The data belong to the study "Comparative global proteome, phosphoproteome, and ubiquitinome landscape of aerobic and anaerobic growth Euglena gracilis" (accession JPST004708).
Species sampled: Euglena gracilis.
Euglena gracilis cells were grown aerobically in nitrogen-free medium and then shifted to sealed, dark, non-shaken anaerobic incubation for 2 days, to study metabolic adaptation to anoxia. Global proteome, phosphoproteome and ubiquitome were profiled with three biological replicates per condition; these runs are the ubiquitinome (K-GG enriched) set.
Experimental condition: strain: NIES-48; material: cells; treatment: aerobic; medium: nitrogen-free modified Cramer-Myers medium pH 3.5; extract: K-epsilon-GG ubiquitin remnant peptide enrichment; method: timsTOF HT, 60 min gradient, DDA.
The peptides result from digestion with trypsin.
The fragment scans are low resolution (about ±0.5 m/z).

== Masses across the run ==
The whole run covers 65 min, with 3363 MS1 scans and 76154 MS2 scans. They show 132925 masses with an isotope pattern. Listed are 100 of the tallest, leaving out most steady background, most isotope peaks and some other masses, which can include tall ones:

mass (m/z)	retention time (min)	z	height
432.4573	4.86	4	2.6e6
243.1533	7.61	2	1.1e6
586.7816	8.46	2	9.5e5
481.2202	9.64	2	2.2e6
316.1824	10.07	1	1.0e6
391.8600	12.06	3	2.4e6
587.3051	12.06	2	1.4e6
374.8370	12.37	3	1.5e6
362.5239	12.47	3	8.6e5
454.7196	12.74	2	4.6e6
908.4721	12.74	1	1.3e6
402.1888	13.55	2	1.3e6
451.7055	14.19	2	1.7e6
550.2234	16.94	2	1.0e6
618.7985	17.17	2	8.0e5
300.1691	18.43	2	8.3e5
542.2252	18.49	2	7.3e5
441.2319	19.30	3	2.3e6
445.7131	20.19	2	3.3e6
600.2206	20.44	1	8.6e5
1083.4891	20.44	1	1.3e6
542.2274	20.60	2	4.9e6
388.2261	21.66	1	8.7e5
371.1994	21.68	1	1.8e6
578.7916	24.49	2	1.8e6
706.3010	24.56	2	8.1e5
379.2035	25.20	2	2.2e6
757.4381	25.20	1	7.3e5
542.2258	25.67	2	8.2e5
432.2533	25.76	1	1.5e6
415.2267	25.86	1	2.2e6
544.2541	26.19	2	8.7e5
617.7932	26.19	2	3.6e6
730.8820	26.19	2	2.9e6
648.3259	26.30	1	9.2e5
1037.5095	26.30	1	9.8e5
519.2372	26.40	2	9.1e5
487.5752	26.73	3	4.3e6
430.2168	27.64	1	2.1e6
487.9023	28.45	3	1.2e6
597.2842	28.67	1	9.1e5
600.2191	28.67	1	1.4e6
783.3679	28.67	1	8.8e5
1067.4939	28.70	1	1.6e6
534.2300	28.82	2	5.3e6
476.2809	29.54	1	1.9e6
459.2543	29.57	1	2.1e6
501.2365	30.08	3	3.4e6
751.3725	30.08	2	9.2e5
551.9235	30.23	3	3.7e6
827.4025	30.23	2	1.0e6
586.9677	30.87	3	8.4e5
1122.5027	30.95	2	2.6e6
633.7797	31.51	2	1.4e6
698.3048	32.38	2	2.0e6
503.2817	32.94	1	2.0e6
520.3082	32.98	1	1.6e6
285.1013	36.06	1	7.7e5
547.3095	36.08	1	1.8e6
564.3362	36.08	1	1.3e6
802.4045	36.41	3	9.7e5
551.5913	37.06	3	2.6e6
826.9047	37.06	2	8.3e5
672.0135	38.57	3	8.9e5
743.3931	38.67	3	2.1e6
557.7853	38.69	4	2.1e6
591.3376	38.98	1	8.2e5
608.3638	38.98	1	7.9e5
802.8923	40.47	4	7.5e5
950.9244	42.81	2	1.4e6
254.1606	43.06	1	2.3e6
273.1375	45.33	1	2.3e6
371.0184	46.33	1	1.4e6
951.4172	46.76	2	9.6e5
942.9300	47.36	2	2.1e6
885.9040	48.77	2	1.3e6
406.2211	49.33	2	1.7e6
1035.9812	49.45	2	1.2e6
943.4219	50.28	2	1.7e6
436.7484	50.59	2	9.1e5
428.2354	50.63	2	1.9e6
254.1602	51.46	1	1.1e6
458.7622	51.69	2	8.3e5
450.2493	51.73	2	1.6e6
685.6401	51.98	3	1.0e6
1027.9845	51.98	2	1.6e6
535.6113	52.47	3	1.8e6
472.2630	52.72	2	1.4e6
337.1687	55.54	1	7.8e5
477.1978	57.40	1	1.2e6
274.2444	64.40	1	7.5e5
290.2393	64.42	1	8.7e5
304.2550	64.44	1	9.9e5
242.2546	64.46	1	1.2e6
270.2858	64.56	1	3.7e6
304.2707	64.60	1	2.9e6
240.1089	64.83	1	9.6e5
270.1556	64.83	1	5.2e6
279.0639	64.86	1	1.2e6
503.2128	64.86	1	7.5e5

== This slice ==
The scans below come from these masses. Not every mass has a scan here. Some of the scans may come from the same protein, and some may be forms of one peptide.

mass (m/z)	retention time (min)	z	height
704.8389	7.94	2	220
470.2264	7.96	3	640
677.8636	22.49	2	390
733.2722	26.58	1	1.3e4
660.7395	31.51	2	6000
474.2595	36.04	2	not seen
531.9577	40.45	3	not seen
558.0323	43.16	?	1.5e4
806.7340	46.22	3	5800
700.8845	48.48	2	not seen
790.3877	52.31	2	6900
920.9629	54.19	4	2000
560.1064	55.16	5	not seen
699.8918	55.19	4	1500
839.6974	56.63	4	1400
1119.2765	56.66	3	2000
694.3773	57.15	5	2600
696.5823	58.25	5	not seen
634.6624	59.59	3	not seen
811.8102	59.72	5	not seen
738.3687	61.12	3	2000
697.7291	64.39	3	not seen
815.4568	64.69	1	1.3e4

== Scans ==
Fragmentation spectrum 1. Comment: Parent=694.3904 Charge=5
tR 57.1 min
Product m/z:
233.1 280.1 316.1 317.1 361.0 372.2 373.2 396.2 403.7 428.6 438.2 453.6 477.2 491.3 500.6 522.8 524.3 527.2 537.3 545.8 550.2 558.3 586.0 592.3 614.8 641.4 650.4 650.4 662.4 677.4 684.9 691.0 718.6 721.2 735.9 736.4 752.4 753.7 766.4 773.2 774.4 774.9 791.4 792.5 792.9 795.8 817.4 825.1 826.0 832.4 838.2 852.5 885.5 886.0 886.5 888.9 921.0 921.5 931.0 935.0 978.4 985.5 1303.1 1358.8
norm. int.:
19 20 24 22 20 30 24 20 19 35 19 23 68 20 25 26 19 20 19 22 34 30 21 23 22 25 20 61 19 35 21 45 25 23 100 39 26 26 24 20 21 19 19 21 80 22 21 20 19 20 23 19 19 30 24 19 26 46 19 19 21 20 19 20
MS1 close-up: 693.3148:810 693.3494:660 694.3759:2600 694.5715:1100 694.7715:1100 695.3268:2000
Sequence: PLVQVLKISSFSAEQAGEILEIAMDIKANPKK
Est. probability: 99%
Alternatives: none found
Protein: ornithine carbamoyltransferase (A0A142D9X7, Euglena gracilis)
Peak annotations:
y(3): 372.2
y(9)²⁺: 522.8
y(10)²⁺: 558.3
y(13)²⁺: 735.9
y(14)²⁺: 792.9
y(16)²⁺: 886.0
y(17)²⁺: 921.5
y(18)²⁺: 985.5
b(4): 438.2
b(5): 537.3
b(6): 650.4
precursor-H2O⁵⁺: 691.0

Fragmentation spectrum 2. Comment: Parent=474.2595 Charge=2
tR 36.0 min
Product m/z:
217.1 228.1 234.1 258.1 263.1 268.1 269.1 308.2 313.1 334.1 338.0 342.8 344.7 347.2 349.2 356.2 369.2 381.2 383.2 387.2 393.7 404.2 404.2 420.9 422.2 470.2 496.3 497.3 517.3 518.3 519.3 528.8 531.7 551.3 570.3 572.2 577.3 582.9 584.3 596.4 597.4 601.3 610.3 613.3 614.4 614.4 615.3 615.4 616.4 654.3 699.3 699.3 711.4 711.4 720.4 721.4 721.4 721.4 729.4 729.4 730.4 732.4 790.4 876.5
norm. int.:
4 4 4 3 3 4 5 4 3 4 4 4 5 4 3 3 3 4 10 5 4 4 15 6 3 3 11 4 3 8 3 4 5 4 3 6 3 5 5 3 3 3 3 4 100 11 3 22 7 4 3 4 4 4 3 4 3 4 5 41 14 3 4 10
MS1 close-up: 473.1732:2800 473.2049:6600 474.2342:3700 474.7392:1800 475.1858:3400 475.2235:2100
Sequence: AFDPLGLSK
Est. probability: 99%
Alternatives: none found
Protein: Chloroplast light-harvesting complex II protein Lhcbm3 (A4QPH9, Euglena gracilis)
Peak annotations:
y(2): 234.1
y(3): 347.2
y(4): 404.2
y(5): 517.3
y(6): 614.4
y(7): 729.4
y(8): 876.5
b(3): 334.1
b(6): 601.3
y(2)-NH3: 217.1
y(4)-NH3: 387.2
y(6)-H2O: 596.4
y(6)-NH3: 597.4
y(7)-H2O: 711.4
y(7) 13C: 730.4

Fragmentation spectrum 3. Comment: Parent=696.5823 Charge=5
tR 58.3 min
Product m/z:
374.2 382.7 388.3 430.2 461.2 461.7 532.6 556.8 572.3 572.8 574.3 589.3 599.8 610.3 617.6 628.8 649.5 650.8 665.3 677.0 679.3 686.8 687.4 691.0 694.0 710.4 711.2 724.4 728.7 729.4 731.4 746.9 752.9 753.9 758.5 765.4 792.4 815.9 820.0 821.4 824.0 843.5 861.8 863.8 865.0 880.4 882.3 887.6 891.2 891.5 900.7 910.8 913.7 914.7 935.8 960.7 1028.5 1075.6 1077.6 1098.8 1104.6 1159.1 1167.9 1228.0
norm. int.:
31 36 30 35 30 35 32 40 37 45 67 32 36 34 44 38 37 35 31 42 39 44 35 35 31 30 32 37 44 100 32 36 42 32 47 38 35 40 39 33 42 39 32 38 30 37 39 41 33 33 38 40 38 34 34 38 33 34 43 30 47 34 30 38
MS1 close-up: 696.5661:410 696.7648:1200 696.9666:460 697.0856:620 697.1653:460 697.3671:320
Sequence: VVAPPERKYSVWIGGSILASLSTFQSMWIKK
Est. probability: 90%
Alternatives: none found
Protein: Actin (O65204, Euglena gracilis)
Peak annotations:
y(3): 388.3
y(4): 574.3
y(6): 792.4
y(21)-H2O²⁺: 1167.9

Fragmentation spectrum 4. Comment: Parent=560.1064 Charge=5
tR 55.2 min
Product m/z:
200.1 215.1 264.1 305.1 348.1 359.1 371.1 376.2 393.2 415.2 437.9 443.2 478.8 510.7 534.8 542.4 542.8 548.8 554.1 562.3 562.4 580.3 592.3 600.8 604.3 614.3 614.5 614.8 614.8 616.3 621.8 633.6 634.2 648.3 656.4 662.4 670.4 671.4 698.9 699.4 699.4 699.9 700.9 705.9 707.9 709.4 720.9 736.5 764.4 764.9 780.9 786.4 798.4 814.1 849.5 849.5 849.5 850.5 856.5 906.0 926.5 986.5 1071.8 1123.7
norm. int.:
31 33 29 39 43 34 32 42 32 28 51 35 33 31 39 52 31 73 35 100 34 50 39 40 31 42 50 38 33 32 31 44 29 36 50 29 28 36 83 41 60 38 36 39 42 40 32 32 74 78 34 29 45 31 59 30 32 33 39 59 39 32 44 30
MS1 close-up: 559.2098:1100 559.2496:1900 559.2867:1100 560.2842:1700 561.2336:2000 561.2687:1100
Sequence: VKEVKNGRLAMLGMLGLFMQGFATGK
Est. probability: 99%
Alternatives: none found
Protein: Chloroplast light-harvesting complex II protein Lhcbm3 (A4QPH9, Euglena gracilis)
Peak annotations:
y(3): 305.1
y(4): 376.2
y(6): 580.3
y(9): 986.5
y(15)²⁺: 786.4
b(13)²⁺: 698.9
b(14)²⁺: 764.4
b(16)²⁺: 849.5
b(17)²⁺: 906.0
a(2): 200.1
b(12)²⁺ or a(6): 670.4

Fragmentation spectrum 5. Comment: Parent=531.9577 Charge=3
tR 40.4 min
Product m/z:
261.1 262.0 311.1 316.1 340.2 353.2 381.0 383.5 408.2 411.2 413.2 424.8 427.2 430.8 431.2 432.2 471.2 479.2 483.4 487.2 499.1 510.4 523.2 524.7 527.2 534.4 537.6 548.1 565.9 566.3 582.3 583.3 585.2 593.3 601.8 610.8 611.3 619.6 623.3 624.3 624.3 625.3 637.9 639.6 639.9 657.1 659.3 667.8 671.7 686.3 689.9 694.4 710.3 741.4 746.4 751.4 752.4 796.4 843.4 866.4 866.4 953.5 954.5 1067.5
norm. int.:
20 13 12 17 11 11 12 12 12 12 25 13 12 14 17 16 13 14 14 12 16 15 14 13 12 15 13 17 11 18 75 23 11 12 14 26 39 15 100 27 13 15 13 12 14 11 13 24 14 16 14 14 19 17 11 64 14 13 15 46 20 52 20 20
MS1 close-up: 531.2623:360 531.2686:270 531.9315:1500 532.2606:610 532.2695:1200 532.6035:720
Sequence: LFLGPLSDGAPEHLK
Est. probability: 99%
Alternatives: none found
Protein: Chloroplast light-harvesting complex II protein Lhcbm3 (A4QPH9, Euglena gracilis)
Peak annotations:
y(5): 623.3
y(6): 694.4
y(7): 751.4
y(8): 866.4
y(9): 953.5
y(11)²⁺: 582.3
y(12)²⁺: 611.3
y(14)²⁺: 741.4
b(2): 261.1
b(4): 431.2
b(8): 843.4
b(8)-H2O²⁺ or b(4)-H2O: 413.2
b(13)²⁺ or y(13)²⁺: 667.8
y(5) 13C: 624.3
y(7) 13C: 752.4
y(9) 13C: 954.5

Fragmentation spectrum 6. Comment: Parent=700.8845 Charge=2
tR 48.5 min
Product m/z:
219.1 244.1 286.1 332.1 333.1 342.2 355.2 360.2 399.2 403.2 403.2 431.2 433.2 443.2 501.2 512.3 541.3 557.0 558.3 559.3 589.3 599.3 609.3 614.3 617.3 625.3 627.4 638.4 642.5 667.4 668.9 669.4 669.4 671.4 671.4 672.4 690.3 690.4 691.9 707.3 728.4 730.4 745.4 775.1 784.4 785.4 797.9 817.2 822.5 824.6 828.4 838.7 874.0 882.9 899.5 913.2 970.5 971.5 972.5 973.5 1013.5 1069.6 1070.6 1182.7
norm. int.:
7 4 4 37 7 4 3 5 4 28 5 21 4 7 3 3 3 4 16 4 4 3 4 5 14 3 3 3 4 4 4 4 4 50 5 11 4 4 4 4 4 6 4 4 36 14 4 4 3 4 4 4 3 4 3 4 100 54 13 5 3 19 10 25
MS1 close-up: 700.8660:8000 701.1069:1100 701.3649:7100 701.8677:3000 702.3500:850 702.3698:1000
Sequence: AM[+15.9949]LVWLLDAQPK
Est. probability: 99%
Alternatives: none found
Protein: ornithine carbamoyltransferase (A0A142D9X7, Euglena gracilis)
Peak annotations:
y(2): 244.1
y(4): 443.2
y(5): 558.3
y(6): 671.4
y(7): 784.4
y(8): 970.5
y(9): 1069.6
y(10): 1182.7
b(2): 219.1
b(3): 332.1
b(4): 431.2
b(5): 617.3
b(6): 730.4
y(3)-NH3: 355.2
y(5)-NH3: 541.3
b(5)-H2O: 599.3
a(4): 403.2
a(5): 589.3
precursor-H2O²⁺: 691.9
y(5) 13C: 559.3
y(7) 13C: 785.4
y(8) 13C: 971.5
y(9) 13C: 1070.6

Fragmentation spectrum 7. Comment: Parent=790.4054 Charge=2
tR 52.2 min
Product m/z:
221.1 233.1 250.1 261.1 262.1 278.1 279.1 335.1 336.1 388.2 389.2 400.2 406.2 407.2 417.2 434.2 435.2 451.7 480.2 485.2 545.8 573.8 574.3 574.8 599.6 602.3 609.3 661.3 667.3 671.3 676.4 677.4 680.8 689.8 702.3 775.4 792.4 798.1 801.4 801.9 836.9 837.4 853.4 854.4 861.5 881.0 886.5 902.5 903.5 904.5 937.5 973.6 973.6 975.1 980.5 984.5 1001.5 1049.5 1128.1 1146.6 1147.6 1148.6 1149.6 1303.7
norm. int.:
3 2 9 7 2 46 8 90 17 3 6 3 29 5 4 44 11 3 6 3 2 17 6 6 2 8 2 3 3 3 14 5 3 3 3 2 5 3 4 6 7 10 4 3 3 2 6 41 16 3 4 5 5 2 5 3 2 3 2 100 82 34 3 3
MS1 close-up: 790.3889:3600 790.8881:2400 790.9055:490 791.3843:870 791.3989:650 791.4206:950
Sequence: NYGVPFPEPVWFK
Est. probability: 99%
Alternatives: none found
Protein: Chloroplast light-harvesting complex II protein Lhcbm3 (A4QPH9, Euglena gracilis)
Peak annotations:
y(3): 480.2
y(5): 676.4
y(7): 902.5
y(7)²⁺: 451.7
y(8): 1049.5
y(9): 1146.6
y(9)²⁺: 573.8
b(2): 278.1
b(3): 335.1
b(4): 434.2
b(7): 775.4
b(9): 1001.5
b(2)-NH3: 261.1
b(4)-NH3: 417.2
b(6)-NH3: 661.3
b(8)-H2O: 886.5
b(9)-NH3: 984.5
a(2): 250.1
a(4): 406.2
b(4) 13C: 435.2
y(5) 13C: 677.4
y(7) 13C: 903.5
y(9) 13C: 1147.6

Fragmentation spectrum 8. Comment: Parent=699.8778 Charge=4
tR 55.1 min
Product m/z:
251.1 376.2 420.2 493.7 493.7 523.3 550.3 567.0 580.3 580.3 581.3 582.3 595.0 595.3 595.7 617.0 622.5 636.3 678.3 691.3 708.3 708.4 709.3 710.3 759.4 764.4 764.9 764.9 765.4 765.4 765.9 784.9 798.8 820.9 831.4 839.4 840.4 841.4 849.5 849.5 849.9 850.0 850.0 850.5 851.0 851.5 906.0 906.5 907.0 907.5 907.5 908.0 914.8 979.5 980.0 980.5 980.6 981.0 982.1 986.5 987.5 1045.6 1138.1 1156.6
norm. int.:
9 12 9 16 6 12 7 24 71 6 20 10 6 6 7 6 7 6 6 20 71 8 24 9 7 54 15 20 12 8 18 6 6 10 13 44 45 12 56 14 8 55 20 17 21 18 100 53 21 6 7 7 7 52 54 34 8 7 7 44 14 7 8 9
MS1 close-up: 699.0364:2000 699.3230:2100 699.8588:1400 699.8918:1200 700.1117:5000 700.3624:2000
The same neutral mass as scan 4, at another charge and at about the same time. Shared peaks include that scan's b(14)²⁺, b(16)²⁺, b(17)²⁺, y(4), y(6) and y(9).
Sequence: VKEVKNGRLAMLGMLGLFMQGFATGK
Est. probability: 90%
Alternatives: none found
Protein: Chloroplast light-harvesting complex II protein Lhcbm3 (A4QPH9, Euglena gracilis)
Peak annotations:
y(4): 376.2
y(5): 523.3
y(6): 580.3
y(7): 708.3
y(8): 839.4
y(8)²⁺: 420.2
y(9): 986.5
y(9)²⁺: 493.7
y(10)²⁺: 550.3
y(11): 1156.6
y(16)²⁺: 851.5
b(14)²⁺: 764.4
b(15)²⁺: 820.9
b(16)²⁺: 849.5
b(16)³⁺: 567.0
b(17)²⁺: 906.0
b(18)²⁺: 980.0
b(21)²⁺: 1138.1
b(23)³⁺: 831.4
y(7)-NH3 or b(19)-H2O³⁺: 691.3
y(9) 13C: 987.5

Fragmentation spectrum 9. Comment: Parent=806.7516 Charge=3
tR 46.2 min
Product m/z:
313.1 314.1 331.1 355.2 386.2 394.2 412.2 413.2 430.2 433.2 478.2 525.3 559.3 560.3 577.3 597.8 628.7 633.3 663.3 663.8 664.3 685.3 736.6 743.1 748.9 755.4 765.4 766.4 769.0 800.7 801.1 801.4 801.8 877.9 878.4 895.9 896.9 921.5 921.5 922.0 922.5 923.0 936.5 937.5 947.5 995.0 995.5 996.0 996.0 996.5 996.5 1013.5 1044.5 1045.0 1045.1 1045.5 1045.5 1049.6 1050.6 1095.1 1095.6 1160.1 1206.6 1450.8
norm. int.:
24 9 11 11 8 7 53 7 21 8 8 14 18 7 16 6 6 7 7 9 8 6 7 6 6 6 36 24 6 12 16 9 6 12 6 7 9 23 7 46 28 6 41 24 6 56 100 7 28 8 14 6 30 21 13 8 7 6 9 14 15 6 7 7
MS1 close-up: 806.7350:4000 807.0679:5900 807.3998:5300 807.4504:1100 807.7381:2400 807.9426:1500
Sequence: TGATVFSEEGLNYLGNPSLIHAK
Est. probability: 99%
Alternatives: none found
Protein: Chloroplast light-harvesting complex II protein Lhcbm3 (A4QPH9, Euglena gracilis)
Peak annotations:
y(3): 355.2
y(7): 765.4
y(9): 936.5
y(10): 1049.6
y(10)²⁺: 525.3
y(14)²⁺: 748.9
y(16)²⁺: 877.9
y(17)²⁺: 922.0
y(18)²⁺: 995.5
y(19)²⁺: 1044.5
y(20)²⁺: 1095.6
b(4): 331.1
b(5): 430.2
b(6): 577.3
b(7): 664.3
b(9): 922.5
b(12): 1206.6
b(13)²⁺: 685.3
y(11)-H2O²⁺: 597.8
b(4)-H2O: 313.1
b(5)-H2O: 412.2
b(6)-H2O: 559.3
y(12)²⁺ or y(18)³⁺: 663.8
precursor-H2O³⁺: 801.1
b(5)-H2O 13C: 413.2
b(6)-H2O 13C: 560.3
y(9) 13C: 937.5

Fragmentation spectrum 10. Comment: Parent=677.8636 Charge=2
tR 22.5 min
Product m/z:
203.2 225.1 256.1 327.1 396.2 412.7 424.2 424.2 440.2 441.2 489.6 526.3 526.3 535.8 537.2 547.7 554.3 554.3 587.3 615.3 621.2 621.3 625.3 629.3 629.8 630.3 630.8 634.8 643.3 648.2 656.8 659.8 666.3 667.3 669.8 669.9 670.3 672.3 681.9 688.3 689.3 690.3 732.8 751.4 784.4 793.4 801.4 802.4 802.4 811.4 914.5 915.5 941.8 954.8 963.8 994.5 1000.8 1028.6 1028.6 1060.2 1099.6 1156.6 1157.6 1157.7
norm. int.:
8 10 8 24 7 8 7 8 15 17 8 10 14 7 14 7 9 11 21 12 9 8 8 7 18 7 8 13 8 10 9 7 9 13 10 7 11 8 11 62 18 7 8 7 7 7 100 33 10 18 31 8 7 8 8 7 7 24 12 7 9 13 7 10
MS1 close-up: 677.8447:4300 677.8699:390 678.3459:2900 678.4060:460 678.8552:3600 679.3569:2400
Sequence: PTGANIITFHQR
Est. probability: 99%
Alternatives: none found
Protein: Chloroplast light-harvesting complex II protein Lhcbm3 (A4QPH9, Euglena gracilis)
Peak annotations:
y(3): 440.2
y(4): 587.3
y(5): 688.3
y(6): 801.4
y(7): 914.5
y(8): 1028.6
y(9): 1099.6
y(10): 1156.6
y(11)²⁺: 629.3
b(3): 256.1
b(4): 327.1
b(5): 441.2
b(6): 554.3
b(7): 667.3
y(5)-H2O: 670.3
y(6)-NH3: 784.4
b(5)-NH3: 424.2
b(6)-NH3: 537.2
b(8)-NH3: 751.4
a(6): 526.3
y(5) 13C: 689.3
y(6) 13C: 802.4
y(10) 13C: 1157.6

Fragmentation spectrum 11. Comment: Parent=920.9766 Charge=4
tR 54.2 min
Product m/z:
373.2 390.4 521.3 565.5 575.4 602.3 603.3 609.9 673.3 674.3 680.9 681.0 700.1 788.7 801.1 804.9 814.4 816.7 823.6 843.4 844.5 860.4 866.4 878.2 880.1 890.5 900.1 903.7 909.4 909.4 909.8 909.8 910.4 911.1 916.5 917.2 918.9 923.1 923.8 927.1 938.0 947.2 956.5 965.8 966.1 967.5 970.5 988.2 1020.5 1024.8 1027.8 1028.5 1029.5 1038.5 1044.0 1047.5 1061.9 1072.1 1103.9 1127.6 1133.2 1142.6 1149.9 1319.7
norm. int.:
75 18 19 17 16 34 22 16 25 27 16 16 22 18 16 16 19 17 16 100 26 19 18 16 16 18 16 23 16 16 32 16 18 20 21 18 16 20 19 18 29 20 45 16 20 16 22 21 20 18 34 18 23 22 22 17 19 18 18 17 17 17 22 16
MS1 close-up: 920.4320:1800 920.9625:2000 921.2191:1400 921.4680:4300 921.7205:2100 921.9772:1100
Sequence: LFLGPLSDGAPEHLKGELPGDYGFDVLGLATQPTR
Est. probability: 90%
Alternatives: none found
Protein: Chloroplast light-harvesting complex II protein Lhcbm3 (A4QPH9, Euglena gracilis)
Peak annotations:
y(3): 373.2
y(5): 602.3
y(6): 673.3
y(9): 956.5
b(18)²⁺: 938.0
y(8) or b(8): 843.4
precursor-H2O⁴⁺: 916.5

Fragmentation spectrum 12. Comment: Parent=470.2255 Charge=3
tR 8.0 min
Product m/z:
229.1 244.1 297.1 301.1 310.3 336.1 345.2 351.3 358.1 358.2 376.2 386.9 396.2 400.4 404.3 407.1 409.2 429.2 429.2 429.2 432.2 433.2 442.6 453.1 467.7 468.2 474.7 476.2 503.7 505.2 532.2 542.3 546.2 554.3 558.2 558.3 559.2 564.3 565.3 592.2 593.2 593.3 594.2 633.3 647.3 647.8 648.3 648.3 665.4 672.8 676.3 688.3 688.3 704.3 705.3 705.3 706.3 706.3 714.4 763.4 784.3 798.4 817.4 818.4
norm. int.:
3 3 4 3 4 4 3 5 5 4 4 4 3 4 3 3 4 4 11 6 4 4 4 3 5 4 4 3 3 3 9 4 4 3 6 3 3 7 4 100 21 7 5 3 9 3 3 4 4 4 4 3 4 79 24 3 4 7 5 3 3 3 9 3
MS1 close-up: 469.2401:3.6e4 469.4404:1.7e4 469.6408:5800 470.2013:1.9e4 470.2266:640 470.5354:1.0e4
Sequence: K[+114.0429]DAYIGDDAQAK
Est. probability: 99%
Alternatives: none found
Protein: Actin (O65204, Euglena gracilis)
Peak annotations:
y(5): 532.2
y(6): 647.3
y(7): 704.3
y(8): 817.4
b(2): 358.1
b(3): 429.2
b(4): 592.2
b(4) 13C: 593.2
y(8) 13C: 818.4

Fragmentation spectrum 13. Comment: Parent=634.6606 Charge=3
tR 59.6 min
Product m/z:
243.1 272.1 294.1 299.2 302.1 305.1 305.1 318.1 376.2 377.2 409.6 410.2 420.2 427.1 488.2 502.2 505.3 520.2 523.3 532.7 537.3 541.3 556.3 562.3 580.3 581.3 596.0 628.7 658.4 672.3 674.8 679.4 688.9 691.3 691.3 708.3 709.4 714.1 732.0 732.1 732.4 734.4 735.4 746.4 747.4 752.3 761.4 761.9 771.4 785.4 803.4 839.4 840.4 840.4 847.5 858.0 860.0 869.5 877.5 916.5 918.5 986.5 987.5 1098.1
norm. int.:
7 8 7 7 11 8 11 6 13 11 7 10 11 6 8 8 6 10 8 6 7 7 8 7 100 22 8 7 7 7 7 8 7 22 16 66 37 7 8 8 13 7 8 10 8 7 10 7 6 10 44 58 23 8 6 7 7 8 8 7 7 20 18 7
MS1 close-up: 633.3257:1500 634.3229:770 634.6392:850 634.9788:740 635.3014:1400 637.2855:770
Relative to scan 8, the neutral mass is about 894.52 Da lighter. Shared peaks include scan 8's y(4), y(5), y(6), y(7), y(8), y(8)²⁺ and y(9).
Sequence: LAM[+15.9949]LGMLGLFMQGFATGK
Est. probability: 55%
Alternatives: LAMLGM[+15.9949]LGLFMQGFATGK - 45%
Protein: Chloroplast light-harvesting complex II protein Lhcbm3 (A4QPH9, Euglena gracilis)
Peak annotations under the best match:
y(3): 305.1
y(4): 376.2
y(5): 523.3
y(6): 580.3
y(7): 708.3
y(8): 839.4
y(8)²⁺: 420.2
y(9): 986.5
b(5): 502.2
b(7): 746.4
b(8): 803.4
b(9): 916.5
y(5)-H2O: 505.3
y(6)-H2O: 562.3
y(7)-NH3: 691.3
b(4)-H2O: 427.1
b(8)-H2O: 785.4
b(17)-H2O²⁺: 869.5
y(6) 13C: 581.3
y(7) 13C: 709.4
y(8) 13C: 840.4

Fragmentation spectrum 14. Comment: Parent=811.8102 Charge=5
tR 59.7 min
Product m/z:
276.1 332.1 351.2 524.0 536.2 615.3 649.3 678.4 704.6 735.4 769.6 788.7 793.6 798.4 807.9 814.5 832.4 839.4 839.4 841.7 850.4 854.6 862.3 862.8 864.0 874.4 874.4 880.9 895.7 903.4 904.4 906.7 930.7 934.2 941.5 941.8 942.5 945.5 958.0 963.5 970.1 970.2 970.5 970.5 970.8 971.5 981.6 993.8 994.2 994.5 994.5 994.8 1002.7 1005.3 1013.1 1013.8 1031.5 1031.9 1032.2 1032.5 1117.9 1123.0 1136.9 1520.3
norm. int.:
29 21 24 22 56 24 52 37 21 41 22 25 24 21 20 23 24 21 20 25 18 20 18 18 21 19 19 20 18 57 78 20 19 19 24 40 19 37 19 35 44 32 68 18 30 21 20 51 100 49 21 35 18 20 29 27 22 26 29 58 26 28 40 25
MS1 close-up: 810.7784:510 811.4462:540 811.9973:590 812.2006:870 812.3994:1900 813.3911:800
Sequence: YSVWIGGSILASLSTFQSMWIKKEEYDEAGPGIVHR
Est. probability: 90%
Alternatives: none found
Protein: Actin (O65204, Euglena gracilis)
Peak annotations:
y(6): 678.4
y(7): 735.4
y(19)²⁺: 1123.0
y(22)³⁺: 874.4
y(23)³⁺: 903.4
y(25)³⁺: 970.5
y(26)³⁺: 994.2
y(27)³⁺: 1031.5
b(4): 536.2
b(5): 649.3
b(8): 850.4
b(9): 963.5
b(23)³⁺: 862.3
b(26)³⁺: 1002.7
y(10)-H2O: 1032.5
b(3)-H2O: 332.1
b(8)-H2O: 832.4
b(9)-H2O: 945.5

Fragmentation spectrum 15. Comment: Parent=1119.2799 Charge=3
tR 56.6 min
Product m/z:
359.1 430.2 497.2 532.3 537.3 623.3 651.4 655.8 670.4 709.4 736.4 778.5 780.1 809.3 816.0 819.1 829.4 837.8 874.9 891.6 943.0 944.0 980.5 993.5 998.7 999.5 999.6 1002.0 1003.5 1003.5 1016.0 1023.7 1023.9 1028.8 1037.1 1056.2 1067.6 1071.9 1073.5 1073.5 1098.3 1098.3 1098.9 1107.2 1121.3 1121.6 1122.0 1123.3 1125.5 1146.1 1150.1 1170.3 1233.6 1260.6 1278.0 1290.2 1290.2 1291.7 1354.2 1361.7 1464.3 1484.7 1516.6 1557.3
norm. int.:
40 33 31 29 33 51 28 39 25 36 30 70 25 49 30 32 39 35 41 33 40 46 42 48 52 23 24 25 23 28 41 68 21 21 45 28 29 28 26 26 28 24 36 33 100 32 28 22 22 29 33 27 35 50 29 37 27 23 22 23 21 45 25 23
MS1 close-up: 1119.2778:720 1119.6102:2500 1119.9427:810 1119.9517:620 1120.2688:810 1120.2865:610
Sequence: PLVQVLKISSFSAEQAGEILEIAM[+15.9949]DIKANPK
Est. probability: 90%
Alternatives: none found
Protein: ornithine carbamoyltransferase (A0A142D9X7, Euglena gracilis)
Peak annotations:
y(6): 670.4
y(9): 1003.5
y(11)²⁺: 623.3
y(13)²⁺: 736.4
y(15)²⁺: 829.4
y(18)²⁺: 993.5
y(21)²⁺: 1146.1
b(5): 537.3
b(7): 778.5
b(8): 891.6
b(18)²⁺: 943.0
b(19)²⁺: 999.5
b(20)²⁺: 1056.2
b(27)²⁺: 1464.3

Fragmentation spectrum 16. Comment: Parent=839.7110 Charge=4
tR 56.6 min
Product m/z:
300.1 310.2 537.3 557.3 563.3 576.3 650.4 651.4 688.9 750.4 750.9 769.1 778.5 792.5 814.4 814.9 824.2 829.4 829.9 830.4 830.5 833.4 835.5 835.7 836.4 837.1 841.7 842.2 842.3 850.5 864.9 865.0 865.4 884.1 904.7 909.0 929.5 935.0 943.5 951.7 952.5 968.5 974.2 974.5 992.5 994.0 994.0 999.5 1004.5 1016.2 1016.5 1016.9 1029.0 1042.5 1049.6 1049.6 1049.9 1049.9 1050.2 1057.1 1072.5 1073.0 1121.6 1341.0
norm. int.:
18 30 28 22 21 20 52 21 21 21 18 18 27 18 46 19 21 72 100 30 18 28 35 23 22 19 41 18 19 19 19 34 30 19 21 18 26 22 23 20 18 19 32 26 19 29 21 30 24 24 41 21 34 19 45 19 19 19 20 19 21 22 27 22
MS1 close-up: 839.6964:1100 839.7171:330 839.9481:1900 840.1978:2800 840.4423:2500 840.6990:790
The same neutral mass as scan 15, at another charge and at about the same time. Recurring here: scan 15's b(5), b(7), b(19)²⁺ and y(18)²⁺.
Sequence: PLVQVLKISSFSAEQAGEILEIAM[+15.9949]DIKANPK
Est. probability: 90%
Alternatives: none found
Protein: ornithine carbamoyltransferase (A0A142D9X7, Euglena gracilis)
Peak annotations:
y(5): 557.3
y(15)²⁺: 829.9
y(16)²⁺: 865.0
y(17)²⁺: 929.5
y(18)²⁺: 994.0
y(19)²⁺: 1029.0
y(20)²⁺: 1073.0
y(28)³⁺: 1016.5
y(29)³⁺: 1049.6
b(3): 310.2
b(5): 537.3
b(6): 650.4
b(7): 778.5
b(15)²⁺: 814.4
b(16)²⁺: 850.5
b(18)²⁺: 943.5
b(19)²⁺: 999.5
b(14)²⁺ or a(7): 750.4
precursor-H2O⁴⁺: 835.5
b(6) 13C: 651.4

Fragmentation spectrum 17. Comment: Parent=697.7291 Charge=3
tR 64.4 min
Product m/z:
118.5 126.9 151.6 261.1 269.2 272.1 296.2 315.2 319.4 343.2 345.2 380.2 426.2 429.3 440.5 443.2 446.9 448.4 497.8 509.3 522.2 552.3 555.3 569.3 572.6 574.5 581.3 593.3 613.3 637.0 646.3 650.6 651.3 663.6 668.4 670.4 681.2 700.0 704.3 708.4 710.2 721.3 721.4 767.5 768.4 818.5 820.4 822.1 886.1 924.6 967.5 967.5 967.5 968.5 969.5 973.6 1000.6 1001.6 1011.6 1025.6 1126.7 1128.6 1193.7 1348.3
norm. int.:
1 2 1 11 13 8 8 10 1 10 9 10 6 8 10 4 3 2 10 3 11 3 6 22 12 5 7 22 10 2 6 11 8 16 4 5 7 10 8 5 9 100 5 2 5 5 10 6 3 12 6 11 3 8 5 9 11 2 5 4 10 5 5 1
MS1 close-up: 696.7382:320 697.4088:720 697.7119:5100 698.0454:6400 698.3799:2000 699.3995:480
Sequence: SIAAILVTEILFVGAAEAFR
Est. probability: 99%
Alternatives: none found
Protein: Chloroplast light-harvesting complex II protein Lhcbm3 (A4QPH9, Euglena gracilis)
Peak annotations:
y(4): 522.2
y(5): 593.3
y(7): 721.3
y(8): 820.4
y(9): 967.5
y(11): 1193.7
y(15)²⁺: 818.5
b(3): 272.1
b(4): 343.2
b(6): 569.3
b(7): 668.4
b(10): 1011.6
y(6)-H2O: 646.3
y(7)-NH3: 704.3
a(4): 315.2
b(10)-H2O²⁺ or b(10)-NH3²⁺: 497.8

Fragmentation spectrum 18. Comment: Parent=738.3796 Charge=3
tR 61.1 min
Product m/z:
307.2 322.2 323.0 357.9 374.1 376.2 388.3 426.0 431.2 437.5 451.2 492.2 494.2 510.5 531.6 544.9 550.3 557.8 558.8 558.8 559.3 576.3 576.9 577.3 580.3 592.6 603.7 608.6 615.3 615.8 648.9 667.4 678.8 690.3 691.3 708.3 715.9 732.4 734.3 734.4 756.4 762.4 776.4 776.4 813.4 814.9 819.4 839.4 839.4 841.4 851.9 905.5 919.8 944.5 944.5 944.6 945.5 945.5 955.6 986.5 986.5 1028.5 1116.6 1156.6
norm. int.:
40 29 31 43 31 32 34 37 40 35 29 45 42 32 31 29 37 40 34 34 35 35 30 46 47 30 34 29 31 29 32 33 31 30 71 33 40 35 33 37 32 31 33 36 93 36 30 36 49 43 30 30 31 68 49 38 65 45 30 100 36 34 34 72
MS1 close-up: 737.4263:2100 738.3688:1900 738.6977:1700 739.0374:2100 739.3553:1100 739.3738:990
Compared with scan 8, the neutral mass is about 583.37 Da lighter. Recurring here: that scan's y(4), y(6), y(7), y(8), y(9), y(10)²⁺, y(11) and y(16)²⁺. Shifted by that mass, divided by the ion's charge: scan 8's b(16)²⁺ to 557.8 (b(11)²⁺ here).
Sequence: NGRLAMLGMLGLFMQGFATGK
Est. probability: 99%
Alternatives: none found
Protein: Chloroplast light-harvesting complex II protein Lhcbm3 (A4QPH9, Euglena gracilis)
Peak annotations:
y(4): 376.2
y(6): 580.3
y(7): 708.3
y(8): 839.4
y(9): 986.5
y(10)²⁺: 550.3
y(11): 1156.6
y(16)²⁺: 851.9
b(6)²⁺: 322.2
b(7): 756.4
b(8): 813.4
b(9): 944.5
b(11)²⁺: 557.8
b(17)²⁺: 919.8
precursor-H2O³⁺: 732.4

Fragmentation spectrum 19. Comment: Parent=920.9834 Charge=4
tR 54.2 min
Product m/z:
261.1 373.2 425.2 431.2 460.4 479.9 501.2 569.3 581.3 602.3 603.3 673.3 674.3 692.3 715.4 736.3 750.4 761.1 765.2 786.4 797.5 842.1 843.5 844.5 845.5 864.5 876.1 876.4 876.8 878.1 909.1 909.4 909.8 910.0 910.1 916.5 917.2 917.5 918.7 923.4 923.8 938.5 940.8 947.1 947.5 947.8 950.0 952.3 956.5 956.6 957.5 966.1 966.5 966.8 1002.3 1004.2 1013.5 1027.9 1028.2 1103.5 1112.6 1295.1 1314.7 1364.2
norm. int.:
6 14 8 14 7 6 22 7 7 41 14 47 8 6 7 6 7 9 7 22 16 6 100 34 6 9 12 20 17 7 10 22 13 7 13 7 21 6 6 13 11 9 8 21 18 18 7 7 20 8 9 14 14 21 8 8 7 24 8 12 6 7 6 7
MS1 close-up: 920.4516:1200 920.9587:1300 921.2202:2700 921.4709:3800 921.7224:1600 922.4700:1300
The same precursor as scan 11 and at about the same time. The peaks in common include that scan's y(3), y(5), y(6) and y(9).
Sequence: LFLGPLSDGAPEHLKGELPGDYGFDVLGLATQPTR
Est. probability: 90%
Alternatives: none found
Protein: Chloroplast light-harvesting complex II protein Lhcbm3 (A4QPH9, Euglena gracilis)
Peak annotations:
y(3): 373.2
y(4): 501.2
y(5): 602.3
y(6): 673.3
y(7): 786.4
y(9): 956.5
b(2): 261.1
b(4): 431.2
b(25)³⁺: 876.4
b(26)³⁺: 909.4
b(28)³⁺: 966.1
y(8) or b(8): 843.5
y(9)-H2O or b(18)²⁺: 938.5
y(27)³⁺ or b(27)³⁺: 947.1
y(32)³⁺ or b(32)³⁺: 1103.5
precursor-H2O⁴⁺: 916.5
y(5) 13C: 603.3
y(6) 13C: 674.3

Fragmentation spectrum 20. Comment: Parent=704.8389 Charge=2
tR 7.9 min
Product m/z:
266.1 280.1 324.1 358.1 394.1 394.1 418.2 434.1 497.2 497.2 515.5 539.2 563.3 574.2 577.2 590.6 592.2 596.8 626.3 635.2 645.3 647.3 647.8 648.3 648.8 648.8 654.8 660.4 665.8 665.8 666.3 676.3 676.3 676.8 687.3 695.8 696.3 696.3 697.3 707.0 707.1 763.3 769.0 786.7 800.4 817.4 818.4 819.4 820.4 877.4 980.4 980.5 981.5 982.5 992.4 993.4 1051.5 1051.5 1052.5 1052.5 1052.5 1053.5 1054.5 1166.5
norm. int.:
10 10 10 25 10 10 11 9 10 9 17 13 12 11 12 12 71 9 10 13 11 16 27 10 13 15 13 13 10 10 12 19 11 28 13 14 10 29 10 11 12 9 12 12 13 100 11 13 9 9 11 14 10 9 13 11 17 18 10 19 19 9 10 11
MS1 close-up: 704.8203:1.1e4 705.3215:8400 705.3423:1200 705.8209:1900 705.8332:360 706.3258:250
The same neutral mass as scan 12, in a different charge state and at about the same time. The peaks in common include that scan's b(2), b(4), y(6) and y(8).
Sequence: K[+114.0429]DAYIGDDAQAK
Est. probability: 99%
Alternatives: none found
Protein: Actin (O65204, Euglena gracilis)
Peak annotations:
y(6): 647.3
y(6)²⁺: 324.1
y(8): 817.4
y(9): 980.5
y(10): 1051.5
y(11): 1166.5
b(2): 358.1
b(4): 592.2
b(7): 877.4
b(8): 992.4
y(8)-NH3: 800.4
b(4)-H2O: 574.2
b(5)-H2O: 687.3
precursor-H2O²⁺: 695.8
y(8) 13C: 818.4
y(9) 13C: 981.5
y(10) 13C: 1052.5

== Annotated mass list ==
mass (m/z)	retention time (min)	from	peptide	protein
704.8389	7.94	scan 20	K[+114.0429]DAYIGDDAQAK	Actin (O65204)
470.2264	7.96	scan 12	K[+114.0429]DAYIGDDAQAK	Actin (O65204)
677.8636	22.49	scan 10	PTGANIITFHQR	Chloroplast light-harvesting complex II protein Lhcbm3 (A4QPH9)
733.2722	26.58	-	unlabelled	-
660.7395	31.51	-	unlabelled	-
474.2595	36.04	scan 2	AFDPLGLSK	Chloroplast light-harvesting complex II protein Lhcbm3 (A4QPH9)
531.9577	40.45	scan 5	LFLGPLSDGAPEHLK	Chloroplast light-harvesting complex II protein Lhcbm3 (A4QPH9)
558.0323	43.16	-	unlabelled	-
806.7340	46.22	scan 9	TGATVFSEEGLNYLGNPSLIHAK	Chloroplast light-harvesting complex II protein Lhcbm3 (A4QPH9)
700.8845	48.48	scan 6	AM[+15.9949]LVWLLDAQPK	ornithine carbamoyltransferase (A0A142D9X7)
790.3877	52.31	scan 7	NYGVPFPEPVWFK	Chloroplast light-harvesting complex II protein Lhcbm3 (A4QPH9)
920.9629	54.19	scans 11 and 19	LFLGPLSDGAPEHLKGELPGDYGFDVLGLATQPTR	Chloroplast light-harvesting complex II protein Lhcbm3 (A4QPH9)
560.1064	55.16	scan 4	VKEVKNGRLAMLGMLGLFMQGFATGK	Chloroplast light-harvesting complex II protein Lhcbm3 (A4QPH9)
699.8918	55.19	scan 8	VKEVKNGRLAMLGMLGLFMQGFATGK	Chloroplast light-harvesting complex II protein Lhcbm3 (A4QPH9)
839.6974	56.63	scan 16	PLVQVLKISSFSAEQAGEILEIAM[+15.9949]DIKANPK	ornithine carbamoyltransferase (A0A142D9X7)
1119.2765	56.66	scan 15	PLVQVLKISSFSAEQAGEILEIAM[+15.9949]DIKANPK	ornithine carbamoyltransferase (A0A142D9X7)
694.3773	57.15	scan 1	PLVQVLKISSFSAEQAGEILEIAMDIKANPKK	ornithine carbamoyltransferase (A0A142D9X7)
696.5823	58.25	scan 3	VVAPPERKYSVWIGGSILASLSTFQSMWIKK	Actin (O65204)
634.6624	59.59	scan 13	LAM[+15.9949]LGMLGLFMQGFATGK (site uncertain)	Chloroplast light-harvesting complex II protein Lhcbm3 (A4QPH9)
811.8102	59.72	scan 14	YSVWIGGSILASLSTFQSMWIKKEEYDEAGPGIVHR	Actin (O65204)
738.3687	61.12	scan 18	NGRLAMLGMLGLFMQGFATGK	Chloroplast light-harvesting complex II protein Lhcbm3 (A4QPH9)
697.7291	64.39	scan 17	SIAAILVTEILFVGAAEAFR	Chloroplast light-harvesting complex II protein Lhcbm3 (A4QPH9)
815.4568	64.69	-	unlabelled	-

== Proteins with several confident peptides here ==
- Scans 1, 6, 15 and 16: 3 peptides of ornithine carbamoyltransferase (A0A142D9X7, Euglena gracilis). These scans cover residues 2-33 and 298-309 of its 309 residues.
- Scans 2, 4, 5, 7, 8, 9, 10, 11, 13, 17, 18 and 19: 10 peptides of Chloroplast light-harvesting complex II protein Lhcbm3 (A4QPH9, Euglena gracilis). These scans cover residues 16-24, 34-59, 72-83, 111-145 and 176-231 of its 244 residues.
- Scans 3, 12, 14 and 20: 3 peptides of Actin (O65204, Euglena gracilis). These scans cover residues 52-63 and 331-374 of its 377 residues.